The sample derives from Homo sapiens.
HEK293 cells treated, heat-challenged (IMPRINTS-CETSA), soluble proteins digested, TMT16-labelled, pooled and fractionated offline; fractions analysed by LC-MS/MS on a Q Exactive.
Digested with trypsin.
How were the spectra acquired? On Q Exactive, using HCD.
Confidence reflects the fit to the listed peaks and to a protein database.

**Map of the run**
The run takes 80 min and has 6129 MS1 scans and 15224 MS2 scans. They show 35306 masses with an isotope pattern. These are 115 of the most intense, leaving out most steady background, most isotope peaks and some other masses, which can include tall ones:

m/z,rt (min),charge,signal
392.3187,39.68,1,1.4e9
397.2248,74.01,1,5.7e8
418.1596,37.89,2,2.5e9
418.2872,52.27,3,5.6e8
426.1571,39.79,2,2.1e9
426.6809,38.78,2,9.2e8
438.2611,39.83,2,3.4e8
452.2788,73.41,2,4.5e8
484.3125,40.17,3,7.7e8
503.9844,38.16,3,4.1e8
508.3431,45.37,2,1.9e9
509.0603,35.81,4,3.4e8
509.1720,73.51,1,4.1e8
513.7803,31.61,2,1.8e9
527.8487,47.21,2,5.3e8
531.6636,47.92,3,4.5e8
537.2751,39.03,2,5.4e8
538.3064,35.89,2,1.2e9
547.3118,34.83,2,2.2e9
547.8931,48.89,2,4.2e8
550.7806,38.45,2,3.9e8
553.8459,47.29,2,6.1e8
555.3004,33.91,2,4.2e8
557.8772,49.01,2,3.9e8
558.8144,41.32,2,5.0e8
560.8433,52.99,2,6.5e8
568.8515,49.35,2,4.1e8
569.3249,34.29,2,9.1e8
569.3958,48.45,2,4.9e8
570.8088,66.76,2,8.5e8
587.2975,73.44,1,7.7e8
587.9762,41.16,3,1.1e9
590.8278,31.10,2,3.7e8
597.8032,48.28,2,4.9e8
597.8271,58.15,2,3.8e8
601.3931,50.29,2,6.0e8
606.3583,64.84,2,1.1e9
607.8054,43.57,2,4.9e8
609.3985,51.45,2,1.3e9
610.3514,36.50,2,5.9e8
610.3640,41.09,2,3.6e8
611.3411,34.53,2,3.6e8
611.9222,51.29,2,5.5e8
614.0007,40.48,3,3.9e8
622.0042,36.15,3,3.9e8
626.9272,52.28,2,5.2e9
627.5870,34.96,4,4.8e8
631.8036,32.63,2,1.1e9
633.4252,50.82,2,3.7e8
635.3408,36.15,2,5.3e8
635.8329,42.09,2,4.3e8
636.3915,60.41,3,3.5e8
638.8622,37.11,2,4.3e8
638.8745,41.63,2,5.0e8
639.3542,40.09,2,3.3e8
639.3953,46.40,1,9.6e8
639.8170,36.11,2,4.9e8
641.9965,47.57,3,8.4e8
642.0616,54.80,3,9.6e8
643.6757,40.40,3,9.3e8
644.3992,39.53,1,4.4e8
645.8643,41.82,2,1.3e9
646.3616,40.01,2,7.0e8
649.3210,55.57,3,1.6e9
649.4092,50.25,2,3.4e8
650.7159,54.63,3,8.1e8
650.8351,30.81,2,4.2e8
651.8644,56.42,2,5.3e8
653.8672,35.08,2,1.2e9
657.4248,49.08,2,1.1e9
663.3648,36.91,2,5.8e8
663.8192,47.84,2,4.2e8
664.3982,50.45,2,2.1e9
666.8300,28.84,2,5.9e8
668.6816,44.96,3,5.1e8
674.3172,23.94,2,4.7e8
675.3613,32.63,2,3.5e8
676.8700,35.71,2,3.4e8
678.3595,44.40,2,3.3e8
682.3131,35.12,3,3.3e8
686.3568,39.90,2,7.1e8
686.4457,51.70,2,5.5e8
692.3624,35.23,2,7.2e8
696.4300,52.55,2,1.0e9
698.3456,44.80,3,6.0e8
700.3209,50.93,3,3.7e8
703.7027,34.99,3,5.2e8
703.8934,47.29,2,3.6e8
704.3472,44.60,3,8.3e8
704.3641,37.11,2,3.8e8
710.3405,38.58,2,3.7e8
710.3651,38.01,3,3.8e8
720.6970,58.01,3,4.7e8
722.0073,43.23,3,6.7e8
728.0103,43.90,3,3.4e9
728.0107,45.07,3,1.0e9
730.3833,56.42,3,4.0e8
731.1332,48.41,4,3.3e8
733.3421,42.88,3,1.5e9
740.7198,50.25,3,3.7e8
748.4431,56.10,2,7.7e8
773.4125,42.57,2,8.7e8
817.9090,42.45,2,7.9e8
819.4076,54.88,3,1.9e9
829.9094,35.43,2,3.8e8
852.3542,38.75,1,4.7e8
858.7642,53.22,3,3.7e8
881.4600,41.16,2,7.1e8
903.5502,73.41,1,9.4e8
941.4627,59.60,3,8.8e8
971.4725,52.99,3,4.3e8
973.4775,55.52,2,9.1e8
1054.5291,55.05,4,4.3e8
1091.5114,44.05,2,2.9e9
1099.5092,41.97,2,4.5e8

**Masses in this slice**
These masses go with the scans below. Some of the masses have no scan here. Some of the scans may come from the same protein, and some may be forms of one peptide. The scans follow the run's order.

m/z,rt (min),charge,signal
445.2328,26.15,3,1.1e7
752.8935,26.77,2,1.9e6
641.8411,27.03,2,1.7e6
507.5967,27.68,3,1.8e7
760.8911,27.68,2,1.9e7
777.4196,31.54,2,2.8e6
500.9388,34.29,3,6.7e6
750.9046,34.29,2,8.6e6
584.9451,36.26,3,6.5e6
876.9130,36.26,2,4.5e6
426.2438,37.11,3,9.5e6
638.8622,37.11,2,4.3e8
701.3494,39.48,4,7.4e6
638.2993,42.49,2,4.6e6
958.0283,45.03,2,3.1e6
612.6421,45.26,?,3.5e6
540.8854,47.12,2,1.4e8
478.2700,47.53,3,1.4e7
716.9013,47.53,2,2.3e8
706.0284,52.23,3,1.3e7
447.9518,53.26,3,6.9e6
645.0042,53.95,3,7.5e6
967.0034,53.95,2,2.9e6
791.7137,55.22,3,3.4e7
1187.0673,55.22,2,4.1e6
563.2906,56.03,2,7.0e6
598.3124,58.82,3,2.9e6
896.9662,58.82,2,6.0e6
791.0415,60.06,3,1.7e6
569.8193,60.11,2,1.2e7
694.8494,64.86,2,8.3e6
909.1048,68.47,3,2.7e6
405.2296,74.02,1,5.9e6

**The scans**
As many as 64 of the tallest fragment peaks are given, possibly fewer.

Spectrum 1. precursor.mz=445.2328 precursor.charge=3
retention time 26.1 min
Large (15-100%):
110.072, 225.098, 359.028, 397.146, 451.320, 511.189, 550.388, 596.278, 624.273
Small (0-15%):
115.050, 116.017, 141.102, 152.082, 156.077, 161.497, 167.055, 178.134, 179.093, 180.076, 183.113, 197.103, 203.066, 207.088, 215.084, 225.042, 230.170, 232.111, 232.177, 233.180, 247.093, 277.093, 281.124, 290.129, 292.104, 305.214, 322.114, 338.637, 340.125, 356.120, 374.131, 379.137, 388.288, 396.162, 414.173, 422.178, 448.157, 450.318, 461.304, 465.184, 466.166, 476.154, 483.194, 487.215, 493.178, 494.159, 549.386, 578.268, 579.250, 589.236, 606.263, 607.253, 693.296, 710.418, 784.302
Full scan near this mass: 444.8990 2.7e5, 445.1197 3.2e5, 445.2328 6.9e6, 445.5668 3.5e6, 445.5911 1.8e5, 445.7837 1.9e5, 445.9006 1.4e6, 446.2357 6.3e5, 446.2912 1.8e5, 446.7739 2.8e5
Fragment matches:
| m/z | ion |
|---|---|
| 451.320 | y1 |
| 511.189 | b5 |
| 110.072 | imm. H |
| 550.388 | y2 |
| 225.098 | b2 |
| 624.273 | b6 |
| 397.146 | b4 |
| 596.278 | a6 |
| 493.178 | b5-H2O |
| 340.125 | b3 |
| 305.214 | tag ion |
| 483.194 | a5 |
| 494.159 | b5-NH3 |
| 606.263 | b6-H2O |
| 710.418 | y3 |
| 197.103 | a2 |
| 374.131 | internal-SDGN |
| 203.066 | internal-SD |
| 379.137 | b4-H2O |
| 207.088 | b2-H2O |
| 607.253 | b6-NH3 |
| 322.114 | b3-H2O |
| 784.302 | b7 |
| 247.093 | b5-H2O^2 |
Candidate peptides:
* HSDGNLC(cam)VK(tmtpro), 99%
Source protein: Signal recognition particle 9 kDa protein (SRP9, P49458)

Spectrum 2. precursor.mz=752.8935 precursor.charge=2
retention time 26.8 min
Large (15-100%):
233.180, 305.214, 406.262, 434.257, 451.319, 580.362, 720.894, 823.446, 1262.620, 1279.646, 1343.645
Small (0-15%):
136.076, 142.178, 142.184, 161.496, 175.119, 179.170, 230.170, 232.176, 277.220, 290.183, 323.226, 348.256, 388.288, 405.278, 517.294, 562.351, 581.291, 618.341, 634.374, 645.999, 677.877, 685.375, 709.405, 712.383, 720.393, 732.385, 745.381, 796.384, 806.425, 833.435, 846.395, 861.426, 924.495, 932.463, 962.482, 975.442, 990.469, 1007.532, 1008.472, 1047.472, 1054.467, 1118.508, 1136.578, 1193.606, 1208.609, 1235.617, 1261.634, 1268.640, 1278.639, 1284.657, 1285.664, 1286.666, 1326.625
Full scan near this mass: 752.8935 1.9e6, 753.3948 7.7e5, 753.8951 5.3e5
Fragment matches:
| m/z | ion |
|---|---|
| 720.894 | precursor-CH4SO^2 |
| 434.257 | b1 |
| 451.319 | y1 |
| 823.446 | y4 |
| 406.262 | a1 |
| 305.214 | tag ion |
| 580.362 | y2 |
| 861.426 | b5-CH4SO |
| 1007.532 | y6-CH4SO |
| 990.469 | b6-CH4SO |
| 709.405 | y3 |
| 732.385 | b4-CH4SO |
| 517.294 | b2-CH4SO |
| 924.495 | y5 |
| 618.341 | b3-CH4SO |
| 562.351 | y2-H2O |
| 581.291 | b2 |
| 796.384 | b4 |
| 1054.467 | b6 |
| 806.425 | y4-NH3 |
Candidate peptides:
* (tmtpro)-EM(ox)TNEEK(tmtpro), 99%
Source protein: DNA topoisomerase 1 (TOP1, P11387)

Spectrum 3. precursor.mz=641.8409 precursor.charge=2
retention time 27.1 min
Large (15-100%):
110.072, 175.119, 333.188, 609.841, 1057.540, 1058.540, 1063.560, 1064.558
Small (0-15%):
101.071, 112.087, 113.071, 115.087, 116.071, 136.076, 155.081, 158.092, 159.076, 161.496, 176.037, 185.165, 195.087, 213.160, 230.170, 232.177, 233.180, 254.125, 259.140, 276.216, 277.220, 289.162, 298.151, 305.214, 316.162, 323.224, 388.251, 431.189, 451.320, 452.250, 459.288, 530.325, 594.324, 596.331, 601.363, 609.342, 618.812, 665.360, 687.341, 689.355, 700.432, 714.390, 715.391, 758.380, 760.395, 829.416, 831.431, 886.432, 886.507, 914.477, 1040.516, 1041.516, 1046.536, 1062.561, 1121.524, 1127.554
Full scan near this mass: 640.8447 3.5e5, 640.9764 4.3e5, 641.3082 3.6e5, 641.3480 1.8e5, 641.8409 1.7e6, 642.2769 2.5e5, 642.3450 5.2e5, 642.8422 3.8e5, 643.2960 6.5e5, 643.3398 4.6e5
Fragment matches:
| m/z | ion |
|---|---|
| 333.188 | y3 |
| 609.841 | precursor-CH4SO^2 |
| 175.119 | y1 |
| 831.431 | y9 |
| 158.092 | y1-NH3 |
| 601.363 | b4-CH4SO |
| 259.140 | y2-NH3 |
| 305.214 | tag ion |
| 112.087 | imm. R-NH3 |
| 760.395 | y8 |
| 530.325 | b3-CH4SO |
| 700.432 | b5-CH4SO |
| 665.360 | b4 |
| 689.355 | y7 |
| 452.250 | b1 |
| 316.162 | y3-NH3 |
| 459.288 | b2-CH4SO |
| 431.189 | y4-NH3 |
| 594.324 | b3 |
Candidate peptides:
* (tmtpro)-M(ox)AAAVADGTR, 99%
Source protein: A-kinase anchor protein 12 (AKAP12, Q02952)

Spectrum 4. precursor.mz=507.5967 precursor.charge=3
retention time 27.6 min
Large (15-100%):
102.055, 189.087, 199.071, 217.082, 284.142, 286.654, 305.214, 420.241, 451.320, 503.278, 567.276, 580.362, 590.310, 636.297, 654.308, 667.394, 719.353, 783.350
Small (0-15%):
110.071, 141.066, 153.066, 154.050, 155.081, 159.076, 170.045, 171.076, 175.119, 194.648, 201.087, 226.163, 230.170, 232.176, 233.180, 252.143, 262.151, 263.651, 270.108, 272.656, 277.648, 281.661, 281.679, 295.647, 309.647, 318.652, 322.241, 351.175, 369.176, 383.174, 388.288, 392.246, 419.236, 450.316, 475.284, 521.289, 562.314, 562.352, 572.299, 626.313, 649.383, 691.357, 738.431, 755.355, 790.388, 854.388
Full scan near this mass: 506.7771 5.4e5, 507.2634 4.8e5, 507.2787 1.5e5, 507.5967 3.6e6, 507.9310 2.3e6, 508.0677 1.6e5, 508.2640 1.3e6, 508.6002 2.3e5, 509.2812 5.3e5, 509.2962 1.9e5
Fragment matches:
| m/z | ion |
|---|---|
| 451.320 | y1 |
| 420.241 | b1 |
| 102.055 | imm. E |
| 567.276 | b2 |
| 667.394 | y3 |
| 654.308 | b3 |
| 580.362 | y2 |
| 199.071 | internal-SE-H2O |
| 305.214 | tag ion |
| 636.297 | b3-H2O |
| 189.087 | internal-SE-CO |
| 503.278 | b2-CH4SO |
| 719.353 | b4-CH4SO |
| 783.350 | b4 |
| 217.082 | internal-SE |
| 590.310 | b3-CH4SO |
| 738.431 | y4 |
| 562.352 | y2-H2O |
| 281.679 | y2-H2O^2 |
| 626.313 | a3 |
| 159.076 | internal-AS |
| 755.355 | a4 |
| 392.246 | a1 |
| 790.388 | b5-CH4SO |
| 854.388 | b5 |
| 226.163 | y1^2 |
| 649.383 | y3-H2O |
| 141.066 | internal-AS-H2O |
| 201.087 | internal-EA |
Candidate peptides:
* (tmtpro)-DM(ox)SEASEK(tmtpro), 99%
Source protein: A-kinase anchor protein 12 (AKAP12, Q02952)

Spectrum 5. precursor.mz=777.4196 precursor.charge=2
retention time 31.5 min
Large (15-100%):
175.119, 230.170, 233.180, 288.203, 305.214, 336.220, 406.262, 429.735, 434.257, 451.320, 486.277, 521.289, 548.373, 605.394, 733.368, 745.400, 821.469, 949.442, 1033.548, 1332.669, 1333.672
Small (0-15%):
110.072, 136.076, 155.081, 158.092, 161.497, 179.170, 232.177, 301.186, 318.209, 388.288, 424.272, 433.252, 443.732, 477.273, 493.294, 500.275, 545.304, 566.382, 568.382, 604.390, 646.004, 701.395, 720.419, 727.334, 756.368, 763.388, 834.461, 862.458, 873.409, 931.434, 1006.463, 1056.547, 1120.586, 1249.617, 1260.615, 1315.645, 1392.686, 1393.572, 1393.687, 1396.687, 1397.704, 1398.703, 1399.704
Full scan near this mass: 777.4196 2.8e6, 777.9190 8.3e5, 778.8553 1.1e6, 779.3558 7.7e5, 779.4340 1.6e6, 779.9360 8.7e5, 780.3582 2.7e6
Fragment matches:
| m/z | ion |
|---|---|
| 605.394 | y3 |
| 434.257 | b1 |
| 949.442 | b6 |
| 521.289 | b2 |
| 733.368 | b4 |
| 305.214 | tag ion |
| 451.320 | y1 |
| 548.373 | y2 |
| 821.469 | y5 |
| 406.262 | a1 |
| 1033.548 | y7 |
| 1006.463 | b7 |
| 720.419 | y4 |
| 1120.586 | y8 |
| 493.294 | a2 |
| 155.081 | internal-GP |
| 931.434 | b6-H2O |
Candidate peptides:
* (tmtpro)-ESPDTN(deam)GPK(tmtpro), 99%
Source protein: A-kinase anchor protein 12 (AKAP12, Q02952)

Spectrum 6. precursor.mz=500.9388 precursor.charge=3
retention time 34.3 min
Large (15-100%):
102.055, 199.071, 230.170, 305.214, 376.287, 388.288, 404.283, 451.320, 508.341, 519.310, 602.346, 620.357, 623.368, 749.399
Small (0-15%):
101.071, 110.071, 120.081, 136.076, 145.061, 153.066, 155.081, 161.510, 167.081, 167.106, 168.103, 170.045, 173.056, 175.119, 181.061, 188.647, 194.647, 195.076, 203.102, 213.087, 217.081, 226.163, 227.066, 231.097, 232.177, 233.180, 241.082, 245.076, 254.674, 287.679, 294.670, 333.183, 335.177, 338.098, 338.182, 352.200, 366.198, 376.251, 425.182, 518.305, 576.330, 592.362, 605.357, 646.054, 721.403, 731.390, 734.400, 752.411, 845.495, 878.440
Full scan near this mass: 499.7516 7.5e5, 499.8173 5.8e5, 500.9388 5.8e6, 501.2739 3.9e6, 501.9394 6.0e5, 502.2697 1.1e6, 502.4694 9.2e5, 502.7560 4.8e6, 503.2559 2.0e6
Fragment matches:
| m/z | ion |
|---|---|
| 102.055 | imm. E |
| 519.310 | b2 |
| 508.341 | y2 |
| 404.283 | b1 |
| 305.214 | tag ion |
| 620.357 | b3 |
| 451.320 | y1 |
| 602.346 | b3-H2O |
| 749.399 | b4 |
| 623.368 | y3 |
| 376.287 | a1 |
| 199.071 | internal-DT-H2O |
| 227.066 | internal-ED-H2O |
| 721.403 | a4 |
| 226.163 | y1^2 |
| 592.362 | a3 |
| 731.390 | b4-H2O |
| 231.097 | internal-TE |
| 213.087 | internal-TE-H2O |
| 145.061 | internal-DG-CO |
| 752.411 | y4 |
| 605.357 | y3-H2O |
| 254.674 | y2^2 |
| 734.400 | y4-H2O |
| 173.056 | internal-DG |
| 203.102 | internal-TE-CO |
| 217.081 | internal-DT |
| 878.440 | b5 |
| 245.076 | internal-ED |
Candidate peptides:
* (tmtpro)-VDTEEDGK(tmtpro), 99%
Source protein: A-kinase anchor protein 12 (AKAP12, Q02952)

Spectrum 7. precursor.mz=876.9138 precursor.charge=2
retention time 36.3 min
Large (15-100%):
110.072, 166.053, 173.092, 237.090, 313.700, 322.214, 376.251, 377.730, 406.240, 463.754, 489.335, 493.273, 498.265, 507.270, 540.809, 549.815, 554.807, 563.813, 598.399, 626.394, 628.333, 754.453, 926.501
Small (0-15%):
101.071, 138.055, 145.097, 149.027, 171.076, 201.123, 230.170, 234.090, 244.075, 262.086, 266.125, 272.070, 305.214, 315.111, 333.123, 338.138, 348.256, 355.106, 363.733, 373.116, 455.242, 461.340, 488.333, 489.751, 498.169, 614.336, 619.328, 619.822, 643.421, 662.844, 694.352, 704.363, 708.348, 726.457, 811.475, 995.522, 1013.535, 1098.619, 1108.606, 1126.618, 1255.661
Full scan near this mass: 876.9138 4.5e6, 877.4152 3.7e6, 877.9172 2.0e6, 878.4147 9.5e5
Fragment matches:
| m/z | ion |
|---|---|
| 507.270 | b7^2 |
| 498.265 | b7-H2O^2 |
| 166.053 | y1 |
| 463.754 | b6^2 |
| 489.335 | b2 |
| 626.394 | b3 |
| 376.251 | b1 |
| 628.333 | b9^2 |
| 554.807 | b8-H2O^2 |
| 237.090 | y2 |
| 598.399 | a3 |
| 110.072 | imm. H |
| 926.501 | b6 |
| 173.092 | y2-CH4SO |
| 754.453 | b4 |
| 563.813 | b8^2 |
| 315.111 | internal-C(cam)TA-H2O |
| 995.522 | b7-H2O |
| 461.340 | a2 |
| 262.086 | internal-C(cam)T |
| 101.071 | imm. Q |
| 1255.661 | b9 |
| 244.075 | internal-C(cam)T-H2O |
| 1013.535 | b7 |
| 708.348 | b10^2 |
| 619.822 | b9-NH3^2 |
| 348.256 | a1 |
| 455.242 | b6-NH3^2 |
| 338.138 | y3 |
| 619.328 | b9-H2O^2 |
| 305.214 | tag ion |
| 266.125 | internal-HQ |
| 1126.618 | b8 |
| 811.475 | b5 |
| 333.123 | internal-C(cam)TA |
| 1108.606 | b8-H2O |
| 1098.619 | a8 |
| 234.090 | internal-C(cam)T-CO |
| 726.457 | a4 |
| 201.123 | internal-SL |
| 498.169 | y4 |
Candidate peptides:
* (tmtpro)-ALHQGDSLEC(cam)TAM(ox), 99%
Source protein: Coatomer subunit epsilon (COPE, O14579)

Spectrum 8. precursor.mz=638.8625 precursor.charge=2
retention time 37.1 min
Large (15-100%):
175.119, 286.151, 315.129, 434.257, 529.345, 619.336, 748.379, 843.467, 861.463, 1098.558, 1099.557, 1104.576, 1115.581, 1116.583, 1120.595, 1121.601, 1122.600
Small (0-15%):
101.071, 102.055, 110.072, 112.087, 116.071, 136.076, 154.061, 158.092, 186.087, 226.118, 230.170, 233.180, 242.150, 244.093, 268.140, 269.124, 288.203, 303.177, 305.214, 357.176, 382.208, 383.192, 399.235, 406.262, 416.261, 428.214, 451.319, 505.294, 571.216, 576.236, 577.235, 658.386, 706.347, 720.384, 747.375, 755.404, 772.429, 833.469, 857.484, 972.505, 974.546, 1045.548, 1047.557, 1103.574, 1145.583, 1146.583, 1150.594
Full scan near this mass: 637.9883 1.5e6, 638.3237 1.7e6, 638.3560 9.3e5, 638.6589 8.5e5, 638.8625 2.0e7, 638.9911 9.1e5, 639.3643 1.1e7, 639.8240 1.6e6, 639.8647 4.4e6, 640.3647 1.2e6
Fragment matches:
| m/z | ion |
|---|---|
| 175.119 | y1 |
| 748.379 | b4 |
| 843.467 | y7 |
| 529.345 | y4 |
| 286.151 | y2-NH3 |
| 861.463 | b5 |
| 619.336 | b3 |
| 434.257 | b1 |
| 315.129 | internal-ANE |
| 416.261 | y3 |
| 303.177 | y2 |
| 720.384 | a4 |
| 158.092 | y1-NH3 |
| 102.055 | imm. E |
| 112.087 | imm. R-NH3 |
| 399.235 | y3-NH3 |
| 505.294 | b2 |
| 974.546 | b6 |
| 101.071 | imm. Q |
| 755.404 | y6-NH3 |
| 357.176 | internal-NEI |
| 305.214 | tag ion |
| 428.214 | internal-ANEI |
| 658.386 | y5 |
| 833.469 | a5 |
| 772.429 | y6 |
| 406.262 | a1 |
Candidate peptides:
* (tmtpro)-EANEILQR, 99%
Source protein: Inosine-5'-monophosphate dehydrogenase 1 (IMPDH1, P20839) (or a close relative)

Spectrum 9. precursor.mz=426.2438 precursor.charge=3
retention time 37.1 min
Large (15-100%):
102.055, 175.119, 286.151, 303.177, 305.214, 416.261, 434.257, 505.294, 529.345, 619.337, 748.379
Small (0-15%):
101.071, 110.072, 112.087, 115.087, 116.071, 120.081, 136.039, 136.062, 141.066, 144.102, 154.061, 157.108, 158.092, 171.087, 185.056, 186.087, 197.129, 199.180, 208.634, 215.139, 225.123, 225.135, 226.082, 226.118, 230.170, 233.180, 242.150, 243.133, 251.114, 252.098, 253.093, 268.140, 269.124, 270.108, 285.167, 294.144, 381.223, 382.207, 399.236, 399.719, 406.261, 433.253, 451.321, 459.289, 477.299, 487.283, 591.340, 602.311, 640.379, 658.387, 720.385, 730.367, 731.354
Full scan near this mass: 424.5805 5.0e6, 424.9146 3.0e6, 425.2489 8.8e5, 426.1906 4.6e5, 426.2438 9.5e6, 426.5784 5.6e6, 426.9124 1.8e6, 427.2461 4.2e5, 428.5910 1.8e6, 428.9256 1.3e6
The same neutral mass as scan 8, in a different charge state and at about the same time. Recurring here: scan 8's b2, b3, b4, y1, y2, y3, y4 and y5.
Fragment matches:
| m/z | ion |
|---|---|
| 416.261 | y3 |
| 434.257 | b1 |
| 175.119 | y1 |
| 619.337 | b3 |
| 505.294 | b2 |
| 102.055 | imm. E |
| 529.345 | y4 |
| 303.177 | y2 |
| 305.214 | tag ion |
| 286.151 | y2-NH3 |
| 748.379 | b4 |
| 406.261 | a1 |
| 720.385 | a4 |
| 487.283 | b2-H2O |
| 242.150 | internal-LQ |
| 158.092 | y1-NH3 |
| 399.236 | y3-NH3 |
| 658.387 | y5 |
| 731.354 | b4-NH3 |
| 477.299 | a2 |
| 591.340 | a3 |
| 112.087 | imm. R-NH3 |
| 215.139 | internal-EI-CO |
| 640.379 | y5-H2O |
| 101.071 | imm. Q |
| 730.367 | b4-H2O |
| 225.123 | internal-EI-H2O |
| 186.087 | internal-AN |
| 157.108 | y1-H2O |
| 285.167 | y2-H2O |
| 208.634 | y3^2 |
| 602.311 | b3-NH3 |
| 243.133 | internal-EI |
Candidate peptides:
* (tmtpro)-EANEILQR, 99%
Source protein: Inosine-5'-monophosphate dehydrogenase 1 (IMPDH1, P20839) (or a close relative)

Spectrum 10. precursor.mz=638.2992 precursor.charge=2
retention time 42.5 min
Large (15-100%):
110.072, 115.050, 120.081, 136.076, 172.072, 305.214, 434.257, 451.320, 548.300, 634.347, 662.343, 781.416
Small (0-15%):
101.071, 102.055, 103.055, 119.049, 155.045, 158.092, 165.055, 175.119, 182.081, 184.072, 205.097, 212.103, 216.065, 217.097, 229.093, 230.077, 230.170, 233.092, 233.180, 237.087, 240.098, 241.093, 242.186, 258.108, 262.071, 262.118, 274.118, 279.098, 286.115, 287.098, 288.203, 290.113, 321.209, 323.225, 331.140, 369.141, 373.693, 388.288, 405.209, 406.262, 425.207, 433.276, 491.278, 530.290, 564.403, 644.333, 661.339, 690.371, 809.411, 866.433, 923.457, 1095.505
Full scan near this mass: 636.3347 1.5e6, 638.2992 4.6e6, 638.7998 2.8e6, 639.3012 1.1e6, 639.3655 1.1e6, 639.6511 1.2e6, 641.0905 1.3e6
Fragment matches: no assignments
Candidate peptides: unidentified

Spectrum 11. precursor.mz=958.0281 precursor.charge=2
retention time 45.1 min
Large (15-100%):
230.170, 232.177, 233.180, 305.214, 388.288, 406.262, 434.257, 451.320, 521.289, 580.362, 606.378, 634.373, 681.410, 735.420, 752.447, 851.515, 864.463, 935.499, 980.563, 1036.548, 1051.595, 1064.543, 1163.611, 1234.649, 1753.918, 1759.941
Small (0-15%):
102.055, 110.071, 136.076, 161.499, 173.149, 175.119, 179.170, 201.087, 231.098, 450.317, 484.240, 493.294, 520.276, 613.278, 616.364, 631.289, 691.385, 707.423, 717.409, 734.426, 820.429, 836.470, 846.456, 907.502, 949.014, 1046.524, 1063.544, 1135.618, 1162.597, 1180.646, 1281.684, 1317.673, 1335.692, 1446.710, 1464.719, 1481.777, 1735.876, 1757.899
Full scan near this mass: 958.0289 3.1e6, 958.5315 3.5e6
Fragment matches:
| m/z | ion |
|---|---|
| 1064.543 | b7 |
| 434.257 | b1 |
| 451.320 | y1 |
| 752.447 | y4 |
| 864.463 | b5 |
| 521.289 | b2 |
| 681.410 | y3 |
| 935.499 | b6 |
| 634.373 | b3 |
| 1163.611 | b8 |
| 305.214 | tag ion |
| 735.420 | b4 |
| 580.362 | y2 |
| 1234.649 | b9 |
| 851.515 | y5 |
| 606.378 | a3 |
| 406.262 | a1 |
| 1051.595 | y7 |
| 1036.548 | a7 |
| 980.563 | y6 |
| 1281.684 | y9 |
| 717.409 | b4-H2O |
| 846.456 | b5-H2O |
| 493.294 | a2 |
| 836.470 | a5 |
| 1180.646 | y8 |
| 1335.692 | b10 |
| 616.364 | b3-H2O |
| 1135.618 | a8 |
| 102.055 | imm. E |
| 1046.524 | b7-H2O |
| 201.087 | internal-EA |
| 707.423 | a4 |
| 907.502 | a6 |
| 231.098 | internal-TE |
Candidate peptides:
* (tmtpro)-ESLTEAEVATEK(tmtpro), 99%
Source protein: Isoform 3 of DNA ligase 1 (LIG1, P18858-3) (or a close relative)

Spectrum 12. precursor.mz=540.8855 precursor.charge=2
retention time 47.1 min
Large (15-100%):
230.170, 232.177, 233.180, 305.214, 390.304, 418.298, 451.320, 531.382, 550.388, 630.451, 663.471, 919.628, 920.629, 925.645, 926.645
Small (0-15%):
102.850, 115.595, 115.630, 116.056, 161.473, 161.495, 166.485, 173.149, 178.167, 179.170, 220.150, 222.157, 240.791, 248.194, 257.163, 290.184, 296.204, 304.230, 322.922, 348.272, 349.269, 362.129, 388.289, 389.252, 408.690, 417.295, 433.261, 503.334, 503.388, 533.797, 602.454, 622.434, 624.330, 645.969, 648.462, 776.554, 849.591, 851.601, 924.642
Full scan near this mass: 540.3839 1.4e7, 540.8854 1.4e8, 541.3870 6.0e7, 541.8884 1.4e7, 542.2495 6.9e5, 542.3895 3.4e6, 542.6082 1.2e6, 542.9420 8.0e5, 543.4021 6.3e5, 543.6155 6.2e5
Fragment matches: no assignments
Candidate peptides: not identified

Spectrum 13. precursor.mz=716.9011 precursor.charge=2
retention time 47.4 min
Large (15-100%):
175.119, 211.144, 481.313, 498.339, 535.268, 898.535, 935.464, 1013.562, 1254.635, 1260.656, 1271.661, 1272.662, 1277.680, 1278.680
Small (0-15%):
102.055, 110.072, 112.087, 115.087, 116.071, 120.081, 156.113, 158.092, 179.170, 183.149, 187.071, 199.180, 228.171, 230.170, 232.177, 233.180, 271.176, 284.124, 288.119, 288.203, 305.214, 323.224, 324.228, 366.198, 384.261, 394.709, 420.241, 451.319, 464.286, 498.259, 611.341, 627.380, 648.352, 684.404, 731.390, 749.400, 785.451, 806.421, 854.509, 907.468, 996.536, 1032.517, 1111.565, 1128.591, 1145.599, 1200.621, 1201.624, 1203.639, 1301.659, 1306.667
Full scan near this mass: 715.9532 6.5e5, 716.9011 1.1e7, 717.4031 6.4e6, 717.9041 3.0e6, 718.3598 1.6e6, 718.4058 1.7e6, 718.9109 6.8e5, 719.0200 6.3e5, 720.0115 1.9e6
Fragment matches:
| m/z | ion |
|---|---|
| 498.339 | y4 |
| 175.119 | y1 |
| 898.535 | y8 |
| 1013.562 | y9 |
| 935.464 | b6 |
| 481.313 | y4-NH3 |
| 535.268 | b2 |
| 211.144 | internal-PL |
| 271.176 | y2-NH3 |
| 183.149 | internal-PL-CO |
| 806.421 | b5 |
| 420.241 | b1 |
| 648.352 | b3 |
| 785.451 | y7 |
| 158.092 | y1-NH3 |
| 749.400 | b4 |
| 907.468 | a6 |
| 684.404 | y6 |
| 324.228 | internal-PLI |
| 288.203 | y2 |
| 102.055 | imm. E |
| 305.214 | tag ion |
| 112.087 | imm. R-NH3 |
| 187.071 | internal-GE |
| 1145.599 | b8 |
| 1032.517 | b7 |
| 284.124 | internal-GEP |
| 384.261 | y3-NH3 |
| 288.119 | internal-TGE |
| 996.536 | y9-NH3 |
| 731.390 | b4-H2O |
| 627.380 | y5 |
Candidate peptides:
* (tmtpro)-DDITGEPLIR, 99%
Source protein: Adenylate kinase 2, mitochondrial (AK2, P54819)

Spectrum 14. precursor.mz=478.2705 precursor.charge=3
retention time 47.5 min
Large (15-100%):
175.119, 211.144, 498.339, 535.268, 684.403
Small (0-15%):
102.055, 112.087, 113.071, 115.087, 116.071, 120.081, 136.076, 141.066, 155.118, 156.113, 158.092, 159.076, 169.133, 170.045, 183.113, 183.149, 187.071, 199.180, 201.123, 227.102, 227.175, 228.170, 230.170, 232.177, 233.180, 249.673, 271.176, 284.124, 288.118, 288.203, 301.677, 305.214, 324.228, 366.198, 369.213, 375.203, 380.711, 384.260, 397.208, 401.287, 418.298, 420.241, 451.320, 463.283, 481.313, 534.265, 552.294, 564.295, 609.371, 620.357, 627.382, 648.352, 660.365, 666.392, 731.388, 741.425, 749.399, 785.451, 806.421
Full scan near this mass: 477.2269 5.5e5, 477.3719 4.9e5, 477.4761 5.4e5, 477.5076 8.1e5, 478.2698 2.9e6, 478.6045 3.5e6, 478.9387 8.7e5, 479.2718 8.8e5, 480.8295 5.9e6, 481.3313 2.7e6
The same neutral mass as scan 13, in a different charge state and at about the same time. Recurring here: that scan's b4, b5, y1, y2, y4, y5, y6 and y7.
Fragment matches:
| m/z | ion |
|---|---|
| 535.268 | b2 |
| 498.339 | y4 |
| 175.119 | y1 |
| 684.403 | y6 |
| 211.144 | internal-PL |
| 183.149 | internal-PL-CO |
| 420.241 | b1 |
| 648.352 | b3 |
| 102.055 | imm. E |
| 401.287 | y3 |
| 785.451 | y7 |
| 481.313 | y4-NH3 |
| 159.076 | internal-TG |
| 271.176 | y2-NH3 |
| 288.203 | y2 |
| 249.673 | y4^2 |
| 187.071 | internal-GE |
| 620.357 | a3 |
| 158.092 | y1-NH3 |
| 199.180 | internal-LI-CO |
| 141.066 | internal-TG-H2O |
| 284.124 | internal-GEP |
| 305.214 | tag ion |
| 627.382 | y5 |
| 324.228 | internal-PLI |
| 806.421 | b5 |
| 384.260 | y3-NH3 |
| 227.175 | internal-LI |
| 288.118 | internal-TGE |
| 609.371 | y5-H2O |
| 749.399 | b4 |
| 112.087 | imm. R-NH3 |
| 227.102 | internal-EP |
| 397.208 | internal-GEPL |
| 731.388 | b4-H2O |
| 666.392 | y6-H2O |
Candidate peptides:
* (tmtpro)-DDITGEPLIR, 99%
Source protein: Adenylate kinase 2, mitochondrial (AK2, P54819)

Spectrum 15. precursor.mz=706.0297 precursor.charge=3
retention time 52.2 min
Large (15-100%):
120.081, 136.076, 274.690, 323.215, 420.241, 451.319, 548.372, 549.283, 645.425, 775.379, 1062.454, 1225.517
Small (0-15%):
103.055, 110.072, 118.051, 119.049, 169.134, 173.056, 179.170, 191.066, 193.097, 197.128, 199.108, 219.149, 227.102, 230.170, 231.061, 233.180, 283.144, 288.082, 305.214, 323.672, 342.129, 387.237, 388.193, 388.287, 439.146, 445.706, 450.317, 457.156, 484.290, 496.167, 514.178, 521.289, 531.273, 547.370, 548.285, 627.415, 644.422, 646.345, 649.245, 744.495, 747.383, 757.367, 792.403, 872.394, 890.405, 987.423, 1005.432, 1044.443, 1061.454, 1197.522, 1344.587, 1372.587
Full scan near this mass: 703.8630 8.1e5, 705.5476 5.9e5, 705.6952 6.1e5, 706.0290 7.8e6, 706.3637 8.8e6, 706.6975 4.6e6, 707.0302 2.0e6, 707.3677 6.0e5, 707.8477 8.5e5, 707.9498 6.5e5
Fragment matches:
| m/z | ion |
|---|---|
| 136.076 | imm. Y |
| 645.425 | y3 |
| 548.372 | y2 |
| 120.081 | imm. F |
| 549.283 | b2 |
| 451.319 | y1 |
| 1062.454 | b7 |
| 323.215 | y3^2 |
| 274.690 | y2^2 |
| 420.241 | b1 |
| 1225.517 | b8 |
| 775.379 | b4 |
| 1005.432 | b6 |
| 1197.522 | a8 |
| 890.405 | b5 |
| 305.214 | tag ion |
| 521.289 | a2 |
| 457.156 | internal-PEDD |
| 342.129 | internal-PED |
| 288.082 | internal-DDG |
| 231.061 | internal-DD |
| 227.102 | internal-EP |
| 1372.587 | b9 |
| 514.178 | internal-PEDDG |
| 872.394 | b5-H2O |
| 744.495 | y4 |
| 1044.443 | b7-H2O |
| 627.415 | y3-H2O |
| 531.273 | b2-H2O |
| 757.367 | b4-H2O |
| 747.383 | a4 |
| 1344.587 | a9 |
| 169.134 | internal-VP-CO |
| 987.423 | b6-H2O |
| 199.108 | internal-EP-CO |
| 173.056 | internal-DG |
| 197.128 | internal-VP |
Candidate peptides:
* (tmtpro)-DEPEDDGYFVPPK(tmtpro), 99%
Source protein: DNA topoisomerase 1 (TOP1, P11387)

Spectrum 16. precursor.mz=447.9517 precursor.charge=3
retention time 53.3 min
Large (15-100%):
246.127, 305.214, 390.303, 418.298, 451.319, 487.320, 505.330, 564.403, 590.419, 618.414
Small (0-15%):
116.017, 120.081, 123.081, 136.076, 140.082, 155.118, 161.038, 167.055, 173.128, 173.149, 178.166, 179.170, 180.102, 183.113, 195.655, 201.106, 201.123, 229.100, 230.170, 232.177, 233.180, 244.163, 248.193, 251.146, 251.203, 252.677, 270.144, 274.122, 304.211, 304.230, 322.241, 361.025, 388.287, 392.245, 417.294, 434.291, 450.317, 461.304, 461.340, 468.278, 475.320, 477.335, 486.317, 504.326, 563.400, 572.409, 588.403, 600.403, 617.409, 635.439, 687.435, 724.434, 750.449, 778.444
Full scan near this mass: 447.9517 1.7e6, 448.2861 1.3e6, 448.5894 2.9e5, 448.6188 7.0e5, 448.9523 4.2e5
Fragment matches:
| m/z | ion |
|---|---|
| 505.330 | b2 |
| 451.319 | y1 |
| 487.320 | b2-H2O |
| 564.403 | y2 |
| 618.414 | y3-NH3 |
| 305.214 | tag ion |
| 477.335 | a2 |
| 778.444 | b5 |
| 750.449 | a5 |
| 635.439 | y3 |
| 434.291 | y1-NH3 |
| 392.245 | b1 |
| 274.122 | internal-MAA |
Candidate peptides:
* (tmtpro)-SIMAALK(tmtpro), 95%
Source protein: Isoform 3 of DNA ligase 1 (LIG1, P18858-3)

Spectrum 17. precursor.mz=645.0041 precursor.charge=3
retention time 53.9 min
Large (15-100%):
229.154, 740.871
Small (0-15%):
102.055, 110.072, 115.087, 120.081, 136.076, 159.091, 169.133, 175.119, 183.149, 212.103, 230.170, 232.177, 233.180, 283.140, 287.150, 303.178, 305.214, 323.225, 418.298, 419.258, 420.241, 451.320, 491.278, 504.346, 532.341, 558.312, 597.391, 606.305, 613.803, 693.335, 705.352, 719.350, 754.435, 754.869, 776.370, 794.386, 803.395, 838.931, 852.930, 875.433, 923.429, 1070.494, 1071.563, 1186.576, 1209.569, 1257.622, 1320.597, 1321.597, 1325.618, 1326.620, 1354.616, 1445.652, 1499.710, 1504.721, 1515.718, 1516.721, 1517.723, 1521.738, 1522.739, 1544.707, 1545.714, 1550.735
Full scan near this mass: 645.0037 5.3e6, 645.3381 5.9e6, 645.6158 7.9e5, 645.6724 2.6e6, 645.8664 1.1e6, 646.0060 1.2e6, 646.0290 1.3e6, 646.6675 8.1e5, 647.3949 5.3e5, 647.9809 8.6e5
Fragment matches:
| m/z | ion |
|---|---|
| 229.154 | y2 |
| 606.305 | b3 |
| 420.241 | b1 |
| 803.395 | b12^2 |
| 754.869 | b11^2 |
| 719.350 | b10^2 |
| 923.429 | b6 |
| 120.081 | imm. F |
| 212.103 | internal-PN |
| 283.140 | internal-PNA |
| 491.278 | b2 |
| 305.214 | tag ion |
| 613.803 | b8^2 |
| 1209.569 | b8-NH3 |
| 102.055 | imm. E |
| 852.930 | b13^2 |
| 794.386 | b5 |
| 776.370 | b5-H2O |
| 693.335 | b4 |
| 1070.494 | b7 |
Candidate peptides:
* (tmtpro)-DADSTEFRPNAPVPL, 99%
Source protein: CTP synthase 2 (CTPS2, Q9NRF8)

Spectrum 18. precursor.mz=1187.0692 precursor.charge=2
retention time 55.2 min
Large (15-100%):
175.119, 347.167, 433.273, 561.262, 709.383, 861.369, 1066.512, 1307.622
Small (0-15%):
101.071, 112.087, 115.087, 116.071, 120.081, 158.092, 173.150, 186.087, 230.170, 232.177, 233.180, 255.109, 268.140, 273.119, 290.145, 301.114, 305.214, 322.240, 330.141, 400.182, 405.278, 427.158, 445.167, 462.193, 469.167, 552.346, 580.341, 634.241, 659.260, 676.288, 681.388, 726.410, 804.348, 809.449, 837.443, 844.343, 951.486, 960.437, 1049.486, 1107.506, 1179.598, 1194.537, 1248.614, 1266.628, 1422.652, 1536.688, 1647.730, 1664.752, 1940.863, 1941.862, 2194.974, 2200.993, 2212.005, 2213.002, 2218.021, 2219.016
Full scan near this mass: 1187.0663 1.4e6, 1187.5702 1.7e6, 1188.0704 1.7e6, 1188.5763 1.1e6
Fragment matches:
| m/z | ion |
|---|---|
| 347.167 | y3 |
| 175.119 | y1 |
| 561.262 | y5 |
| 433.273 | b1 |
| 1307.622 | y12 |
| 709.383 | b3 |
| 1066.512 | b6 |
| 861.369 | y8 |
| 405.278 | a1 |
| 580.341 | b2 |
| 305.214 | tag ion |
| 158.092 | y1-NH3 |
| 1194.537 | y11 |
| 552.346 | a2 |
| 837.443 | b4 |
| 462.193 | y4 |
| 676.288 | y6 |
| 120.081 | imm. F |
| 1107.506 | y10 |
| 445.167 | y4-NH3 |
| 960.437 | y9 |
| 681.388 | a3 |
| 1179.598 | b7 |
| 330.141 | y3-NH3 |
| 112.087 | imm. R-NH3 |
| 1266.628 | b8 |
| 301.114 | internal-GQD |
| 951.486 | b5 |
| 1422.652 | y13 |
| 1647.730 | y15-NH3 |
| 273.119 | y2-NH3 |
| 1941.862 | y17+i |
| 1536.688 | y14 |
| 400.182 | internal-VGQD |
| 809.449 | a4 |
| 844.343 | y8-NH3 |
| 1248.614 | b8-H2O |
| 1049.486 | b6-NH3 |
| 1664.752 | y15 |
| 186.087 | internal-GQ |
| 659.260 | y6-NH3 |
| 290.145 | y2 |
| 1940.863 | y17 |
| 804.348 | y7 |
| 101.071 | imm. Q |
Candidate peptides:
* (tmtpro)-QFEQNDLSFVGQDVDGDR, 99%
Source protein: CTP synthase 2 (CTPS2, Q9NRF8)

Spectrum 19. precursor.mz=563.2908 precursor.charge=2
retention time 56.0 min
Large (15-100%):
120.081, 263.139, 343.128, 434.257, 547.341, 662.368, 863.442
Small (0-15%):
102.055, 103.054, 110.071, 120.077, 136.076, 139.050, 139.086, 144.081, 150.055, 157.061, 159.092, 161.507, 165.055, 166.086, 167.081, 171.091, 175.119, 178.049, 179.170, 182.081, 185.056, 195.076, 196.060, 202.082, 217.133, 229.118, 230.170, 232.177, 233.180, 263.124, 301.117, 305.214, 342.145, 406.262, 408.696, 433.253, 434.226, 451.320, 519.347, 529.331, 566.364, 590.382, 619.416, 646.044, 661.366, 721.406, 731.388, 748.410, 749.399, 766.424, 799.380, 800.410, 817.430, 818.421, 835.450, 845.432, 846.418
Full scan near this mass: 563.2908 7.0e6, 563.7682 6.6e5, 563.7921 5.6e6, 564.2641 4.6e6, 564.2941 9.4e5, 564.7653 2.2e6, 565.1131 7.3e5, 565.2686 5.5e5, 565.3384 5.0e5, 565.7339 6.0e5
Fragment matches:
| m/z | ion |
|---|---|
| 263.139 | y2 |
| 434.257 | b1 |
| 662.368 | b3 |
| 120.081 | imm. F |
| 547.341 | b2 |
| 863.442 | b5 |
| 749.399 | b4 |
| 731.388 | b4-H2O |
| 406.262 | a1 |
| 305.214 | tag ion |
| 835.450 | a5 |
| 721.406 | a4 |
| 166.086 | y1 |
| 845.432 | b5-H2O |
| 519.347 | a2 |
| 529.331 | b2-H2O |
| 229.118 | internal-LD |
| 846.418 | b5-NH3 |
| 202.082 | internal-SN |
| 102.055 | imm. E |
Candidate peptides:
* (tmtpro)-ELDSNPF, 98%
Source protein: Pyridoxine-5'-phosphate oxidase (PNPO, Q9NVS9)

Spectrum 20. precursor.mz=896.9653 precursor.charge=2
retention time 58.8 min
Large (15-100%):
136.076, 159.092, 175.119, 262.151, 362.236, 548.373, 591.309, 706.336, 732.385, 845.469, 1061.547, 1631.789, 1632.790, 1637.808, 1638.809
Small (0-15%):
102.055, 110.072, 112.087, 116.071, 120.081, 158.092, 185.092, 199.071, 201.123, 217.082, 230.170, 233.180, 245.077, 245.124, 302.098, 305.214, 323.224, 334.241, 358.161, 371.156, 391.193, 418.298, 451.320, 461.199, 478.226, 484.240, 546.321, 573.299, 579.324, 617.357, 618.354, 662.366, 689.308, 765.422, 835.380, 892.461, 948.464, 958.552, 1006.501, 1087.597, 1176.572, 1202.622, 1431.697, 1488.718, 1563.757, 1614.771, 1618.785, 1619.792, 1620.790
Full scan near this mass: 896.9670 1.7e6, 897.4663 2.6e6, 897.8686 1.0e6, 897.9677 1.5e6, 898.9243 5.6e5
Fragment matches:
| m/z | ion |
|---|---|
| 591.309 | y5 |
| 1061.547 | y9 |
| 262.151 | y2 |
| 732.385 | b5 |
| 362.236 | b1 |
| 175.119 | y1 |
| 706.336 | y6 |
| 845.469 | b6 |
| 305.214 | tag ion |
| 371.156 | internal-PSAD |
| 1431.697 | y13 |
| 245.124 | y2-NH3 |
| 158.092 | y1-NH3 |
| 478.226 | y4 |
| 1202.622 | b9 |
| 112.087 | imm. R-NH3 |
| 102.055 | imm. E |
| 546.321 | b3 |
| 1176.572 | y10 |
| 948.464 | y8 |
| 358.161 | internal-LED |
| 617.357 | b4 |
| 334.241 | a1 |
| 958.552 | b7 |
| 573.299 | y5-H2O |
| 835.380 | y7 |
| 185.092 | internal-PS |
| 461.199 | y4-NH3 |
| 217.082 | internal-SE |
| 391.193 | y3 |
| 201.123 | internal-LS |
| 199.071 | internal-SE-H2O |
| 1087.597 | b8 |
| 484.240 | internal-PSADL |
| 245.077 | internal-ED |
| 689.308 | y6-NH3 |
Candidate peptides:
* (tmtpro)-GPSADLLEDLSESR, 99%
Source protein: Transcription factor GATA-6 (GATA6, Q92908)

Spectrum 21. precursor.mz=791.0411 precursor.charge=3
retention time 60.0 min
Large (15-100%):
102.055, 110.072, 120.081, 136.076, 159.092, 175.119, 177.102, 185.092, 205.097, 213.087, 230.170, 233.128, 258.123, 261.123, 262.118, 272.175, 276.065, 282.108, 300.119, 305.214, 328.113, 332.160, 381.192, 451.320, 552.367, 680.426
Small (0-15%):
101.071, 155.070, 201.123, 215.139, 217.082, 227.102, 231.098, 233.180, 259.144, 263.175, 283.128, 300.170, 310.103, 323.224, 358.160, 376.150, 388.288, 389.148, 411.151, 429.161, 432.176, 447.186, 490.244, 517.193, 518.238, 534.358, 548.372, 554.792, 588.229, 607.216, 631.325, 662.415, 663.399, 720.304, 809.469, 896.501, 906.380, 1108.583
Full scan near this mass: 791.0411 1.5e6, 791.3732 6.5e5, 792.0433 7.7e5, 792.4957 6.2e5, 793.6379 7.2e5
Fragment matches:
| m/z | ion |
|---|---|
| 451.320 | y1 |
| 552.367 | y2 |
| 332.160 | internal-PYA |
| 136.076 | imm. Y |
| 159.092 | imm. W |
| 680.426 | y3 |
| 305.214 | tag ion |
| 102.055 | imm. E |
| 300.119 | internal-PDS |
| 328.113 | internal-DPD |
| 282.108 | internal-PDS-H2O |
| 663.399 | y3-NH3 |
| 518.238 | internal-PYAW |
| 389.148 | b3 |
| 534.358 | y2-H2O |
| 447.186 | internal-DPYA |
| 662.415 | y3-H2O |
| 809.469 | y4 |
| 101.071 | imm. Q |
| 429.161 | internal-PDSE |
| 720.304 | b6 |
| 376.150 | internal-DPY |
| 896.501 | y5 |
| 1108.583 | y7 |
| 554.792 | y7^2 |
| 358.160 | internal-LED |
| 631.325 | internal-PYAWL |
| 906.380 | b7 |
Candidate peptides:
* IC(cam)DPYAWLEDPDSEQTK(tmtpro), 99%
Source protein: Prolyl endopeptidase (PREP, P48147)

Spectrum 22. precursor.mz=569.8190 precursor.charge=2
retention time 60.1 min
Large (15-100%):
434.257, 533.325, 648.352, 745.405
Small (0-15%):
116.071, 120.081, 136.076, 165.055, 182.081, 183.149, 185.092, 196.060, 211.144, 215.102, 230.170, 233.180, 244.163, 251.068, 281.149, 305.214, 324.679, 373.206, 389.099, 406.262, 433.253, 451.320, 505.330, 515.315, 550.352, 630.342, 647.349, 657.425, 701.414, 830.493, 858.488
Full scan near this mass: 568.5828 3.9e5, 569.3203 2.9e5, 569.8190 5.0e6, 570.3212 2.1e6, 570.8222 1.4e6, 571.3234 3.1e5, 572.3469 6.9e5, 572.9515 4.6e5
Fragment matches:
| m/z | ion |
|---|---|
| 648.352 | b3 |
| 434.257 | b1 |
| 533.325 | b2 |
| 745.405 | b4 |
| 858.488 | b5 |
| 182.081 | y1 |
| 830.493 | a5 |
| 630.342 | b3-H2O |
| 136.076 | imm. Y |
| 406.262 | a1 |
| 183.149 | internal-PL-CO |
| 281.149 | y2 |
| 505.330 | a2 |
| 211.144 | internal-PL |
| 515.315 | b2-H2O |
| 305.214 | tag ion |
| 215.102 | internal-VD |
Candidate peptides:
* (tmtpro)-EVDPLVY, 99%
Source protein: 26S proteasome regulatory subunit 10B (PSMC6, P62333)

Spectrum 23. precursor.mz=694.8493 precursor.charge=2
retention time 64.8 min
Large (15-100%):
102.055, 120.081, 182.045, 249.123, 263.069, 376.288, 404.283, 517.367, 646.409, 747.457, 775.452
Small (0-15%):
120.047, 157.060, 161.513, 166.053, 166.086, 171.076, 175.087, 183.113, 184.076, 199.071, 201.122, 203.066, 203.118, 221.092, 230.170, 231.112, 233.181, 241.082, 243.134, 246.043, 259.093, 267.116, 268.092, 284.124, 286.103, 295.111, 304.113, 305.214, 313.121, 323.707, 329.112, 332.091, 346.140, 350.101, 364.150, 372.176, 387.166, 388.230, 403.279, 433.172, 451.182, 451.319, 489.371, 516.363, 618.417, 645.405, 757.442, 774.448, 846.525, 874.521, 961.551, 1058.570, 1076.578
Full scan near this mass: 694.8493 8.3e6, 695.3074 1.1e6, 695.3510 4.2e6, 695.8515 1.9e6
Fragment matches:
| m/z | ion |
|---|---|
| 775.452 | b4 |
| 404.283 | b1 |
| 646.409 | b3 |
| 517.367 | b2 |
| 249.123 | y2-CH4SO |
| 376.288 | a1 |
| 120.081 | imm. F |
| 102.055 | imm. E |
| 263.069 | internal-DM(ox) |
| 747.457 | a4 |
| 313.121 | y2 |
| 305.214 | tag ion |
| 350.101 | internal-SDM(ox) |
| 874.521 | b5 |
| 1076.578 | b7 |
| 364.150 | y3-CH4SO |
| 451.182 | y4-CH4SO |
| 259.093 | internal-EE |
| 332.091 | internal-SDM(ox)-H2O |
| 618.417 | a3 |
| 489.371 | a2 |
| 203.066 | internal-SD |
| 295.111 | y2-H2O |
| 372.176 | internal-IEE |
| 243.134 | internal-IE |
| 241.082 | internal-EE-H2O |
| 166.086 | y1 |
| 757.442 | b4-H2O |
| 1058.570 | b7-H2O |
| 846.525 | a5 |
| 961.551 | b6 |
Candidate peptides:
* (tmtpro)-VIEEVSDM(ox)F, 99%
Source protein: Prolyl endopeptidase (PREP, P48147)

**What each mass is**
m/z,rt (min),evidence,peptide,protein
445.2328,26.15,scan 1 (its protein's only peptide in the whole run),HSDGNLC(cam)VK(tmtpro),SRP9 (rests on one peptide)
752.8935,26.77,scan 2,(tmtpro)-EM(ox)TNEEK(tmtpro),TOP1
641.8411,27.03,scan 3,(tmtpro)-M(ox)AAAVADGTR,AKAP12
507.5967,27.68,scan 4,(tmtpro)-DM(ox)SEASEK(tmtpro),AKAP12
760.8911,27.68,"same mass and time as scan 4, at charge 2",(tmtpro)-DM(ox)SEASEK(tmtpro),AKAP12
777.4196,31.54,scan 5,(tmtpro)-ESPDTN(deam)GPK(tmtpro),AKAP12
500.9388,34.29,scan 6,(tmtpro)-VDTEEDGK(tmtpro),AKAP12
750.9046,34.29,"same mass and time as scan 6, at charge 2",(tmtpro)-VDTEEDGK(tmtpro),AKAP12
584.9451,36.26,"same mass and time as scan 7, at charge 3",(tmtpro)-ALHQGDSLEC(cam)TAM(ox),COPE
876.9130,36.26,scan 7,(tmtpro)-ALHQGDSLEC(cam)TAM(ox),COPE
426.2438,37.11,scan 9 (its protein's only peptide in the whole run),(tmtpro)-EANEILQR,IMPDH1 (or a close relative) (rests on one peptide)
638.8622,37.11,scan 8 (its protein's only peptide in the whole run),(tmtpro)-EANEILQR,IMPDH1 (or a close relative) (rests on one peptide)
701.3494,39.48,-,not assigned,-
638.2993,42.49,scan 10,not assigned,-
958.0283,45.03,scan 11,(tmtpro)-ESLTEAEVATEK(tmtpro),LIG1 (or a close relative)
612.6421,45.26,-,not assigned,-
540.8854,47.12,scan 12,not assigned,-
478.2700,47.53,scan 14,(tmtpro)-DDITGEPLIR,AK2
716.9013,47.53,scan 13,(tmtpro)-DDITGEPLIR,AK2
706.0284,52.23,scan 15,(tmtpro)-DEPEDDGYFVPPK(tmtpro),TOP1
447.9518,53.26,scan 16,(tmtpro)-SIMAALK(tmtpro),LIG1
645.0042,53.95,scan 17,(tmtpro)-DADSTEFRPNAPVPL,CTPS2
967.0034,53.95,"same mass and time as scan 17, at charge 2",(tmtpro)-DADSTEFRPNAPVPL,CTPS2
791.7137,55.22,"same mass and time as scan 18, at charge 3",(tmtpro)-QFEQNDLSFVGQDVDGDR,CTPS2
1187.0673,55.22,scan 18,(tmtpro)-QFEQNDLSFVGQDVDGDR,CTPS2
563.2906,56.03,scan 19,(tmtpro)-ELDSNPF,PNPO
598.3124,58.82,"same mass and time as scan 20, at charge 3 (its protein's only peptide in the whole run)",(tmtpro)-GPSADLLEDLSESR,GATA6 (rests on one peptide)
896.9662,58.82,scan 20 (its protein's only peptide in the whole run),(tmtpro)-GPSADLLEDLSESR,GATA6 (rests on one peptide)
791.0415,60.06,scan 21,IC(cam)DPYAWLEDPDSEQTK(tmtpro),PREP
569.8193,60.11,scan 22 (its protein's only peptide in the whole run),(tmtpro)-EVDPLVY,PSMC6 (rests on one peptide)
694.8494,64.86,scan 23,(tmtpro)-VIEEVSDM(ox)F,PREP
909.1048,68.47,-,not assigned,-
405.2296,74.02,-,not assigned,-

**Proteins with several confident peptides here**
- Scans 2 and 15: 2 peptides of DNA topoisomerase 1 (TOP1, P11387). These scans cover residues 118-130 and 285-291 of its 765 residues.
- Scans 3, 4, 5 and 6: 4 peptides of A-kinase anchor protein 12 (AKAP12, Q02952). These scans cover residues 335-342, 892-901, 1633-1640 and 1726-1734 of its 1782 residues.
- Scans 11 and 16: 2 peptides of Isoform 3 of DNA ligase 1 (LIG1, P18858-3). These scans cover residues 4-10 and 131-142 of its 888 residues. 1 of the peptides could also come from a close relative.
- Scans 17 and 18: 2 peptides of CTP synthase 2 (CTPS2, Q9NRF8). These scans cover residues 418-432 and 491-508 of its 586 residues.
- Scans 21 and 23: 2 peptides of Prolyl endopeptidase (PREP, P48147). These scans cover residues 24-40 and 689-697 of its 710 residues.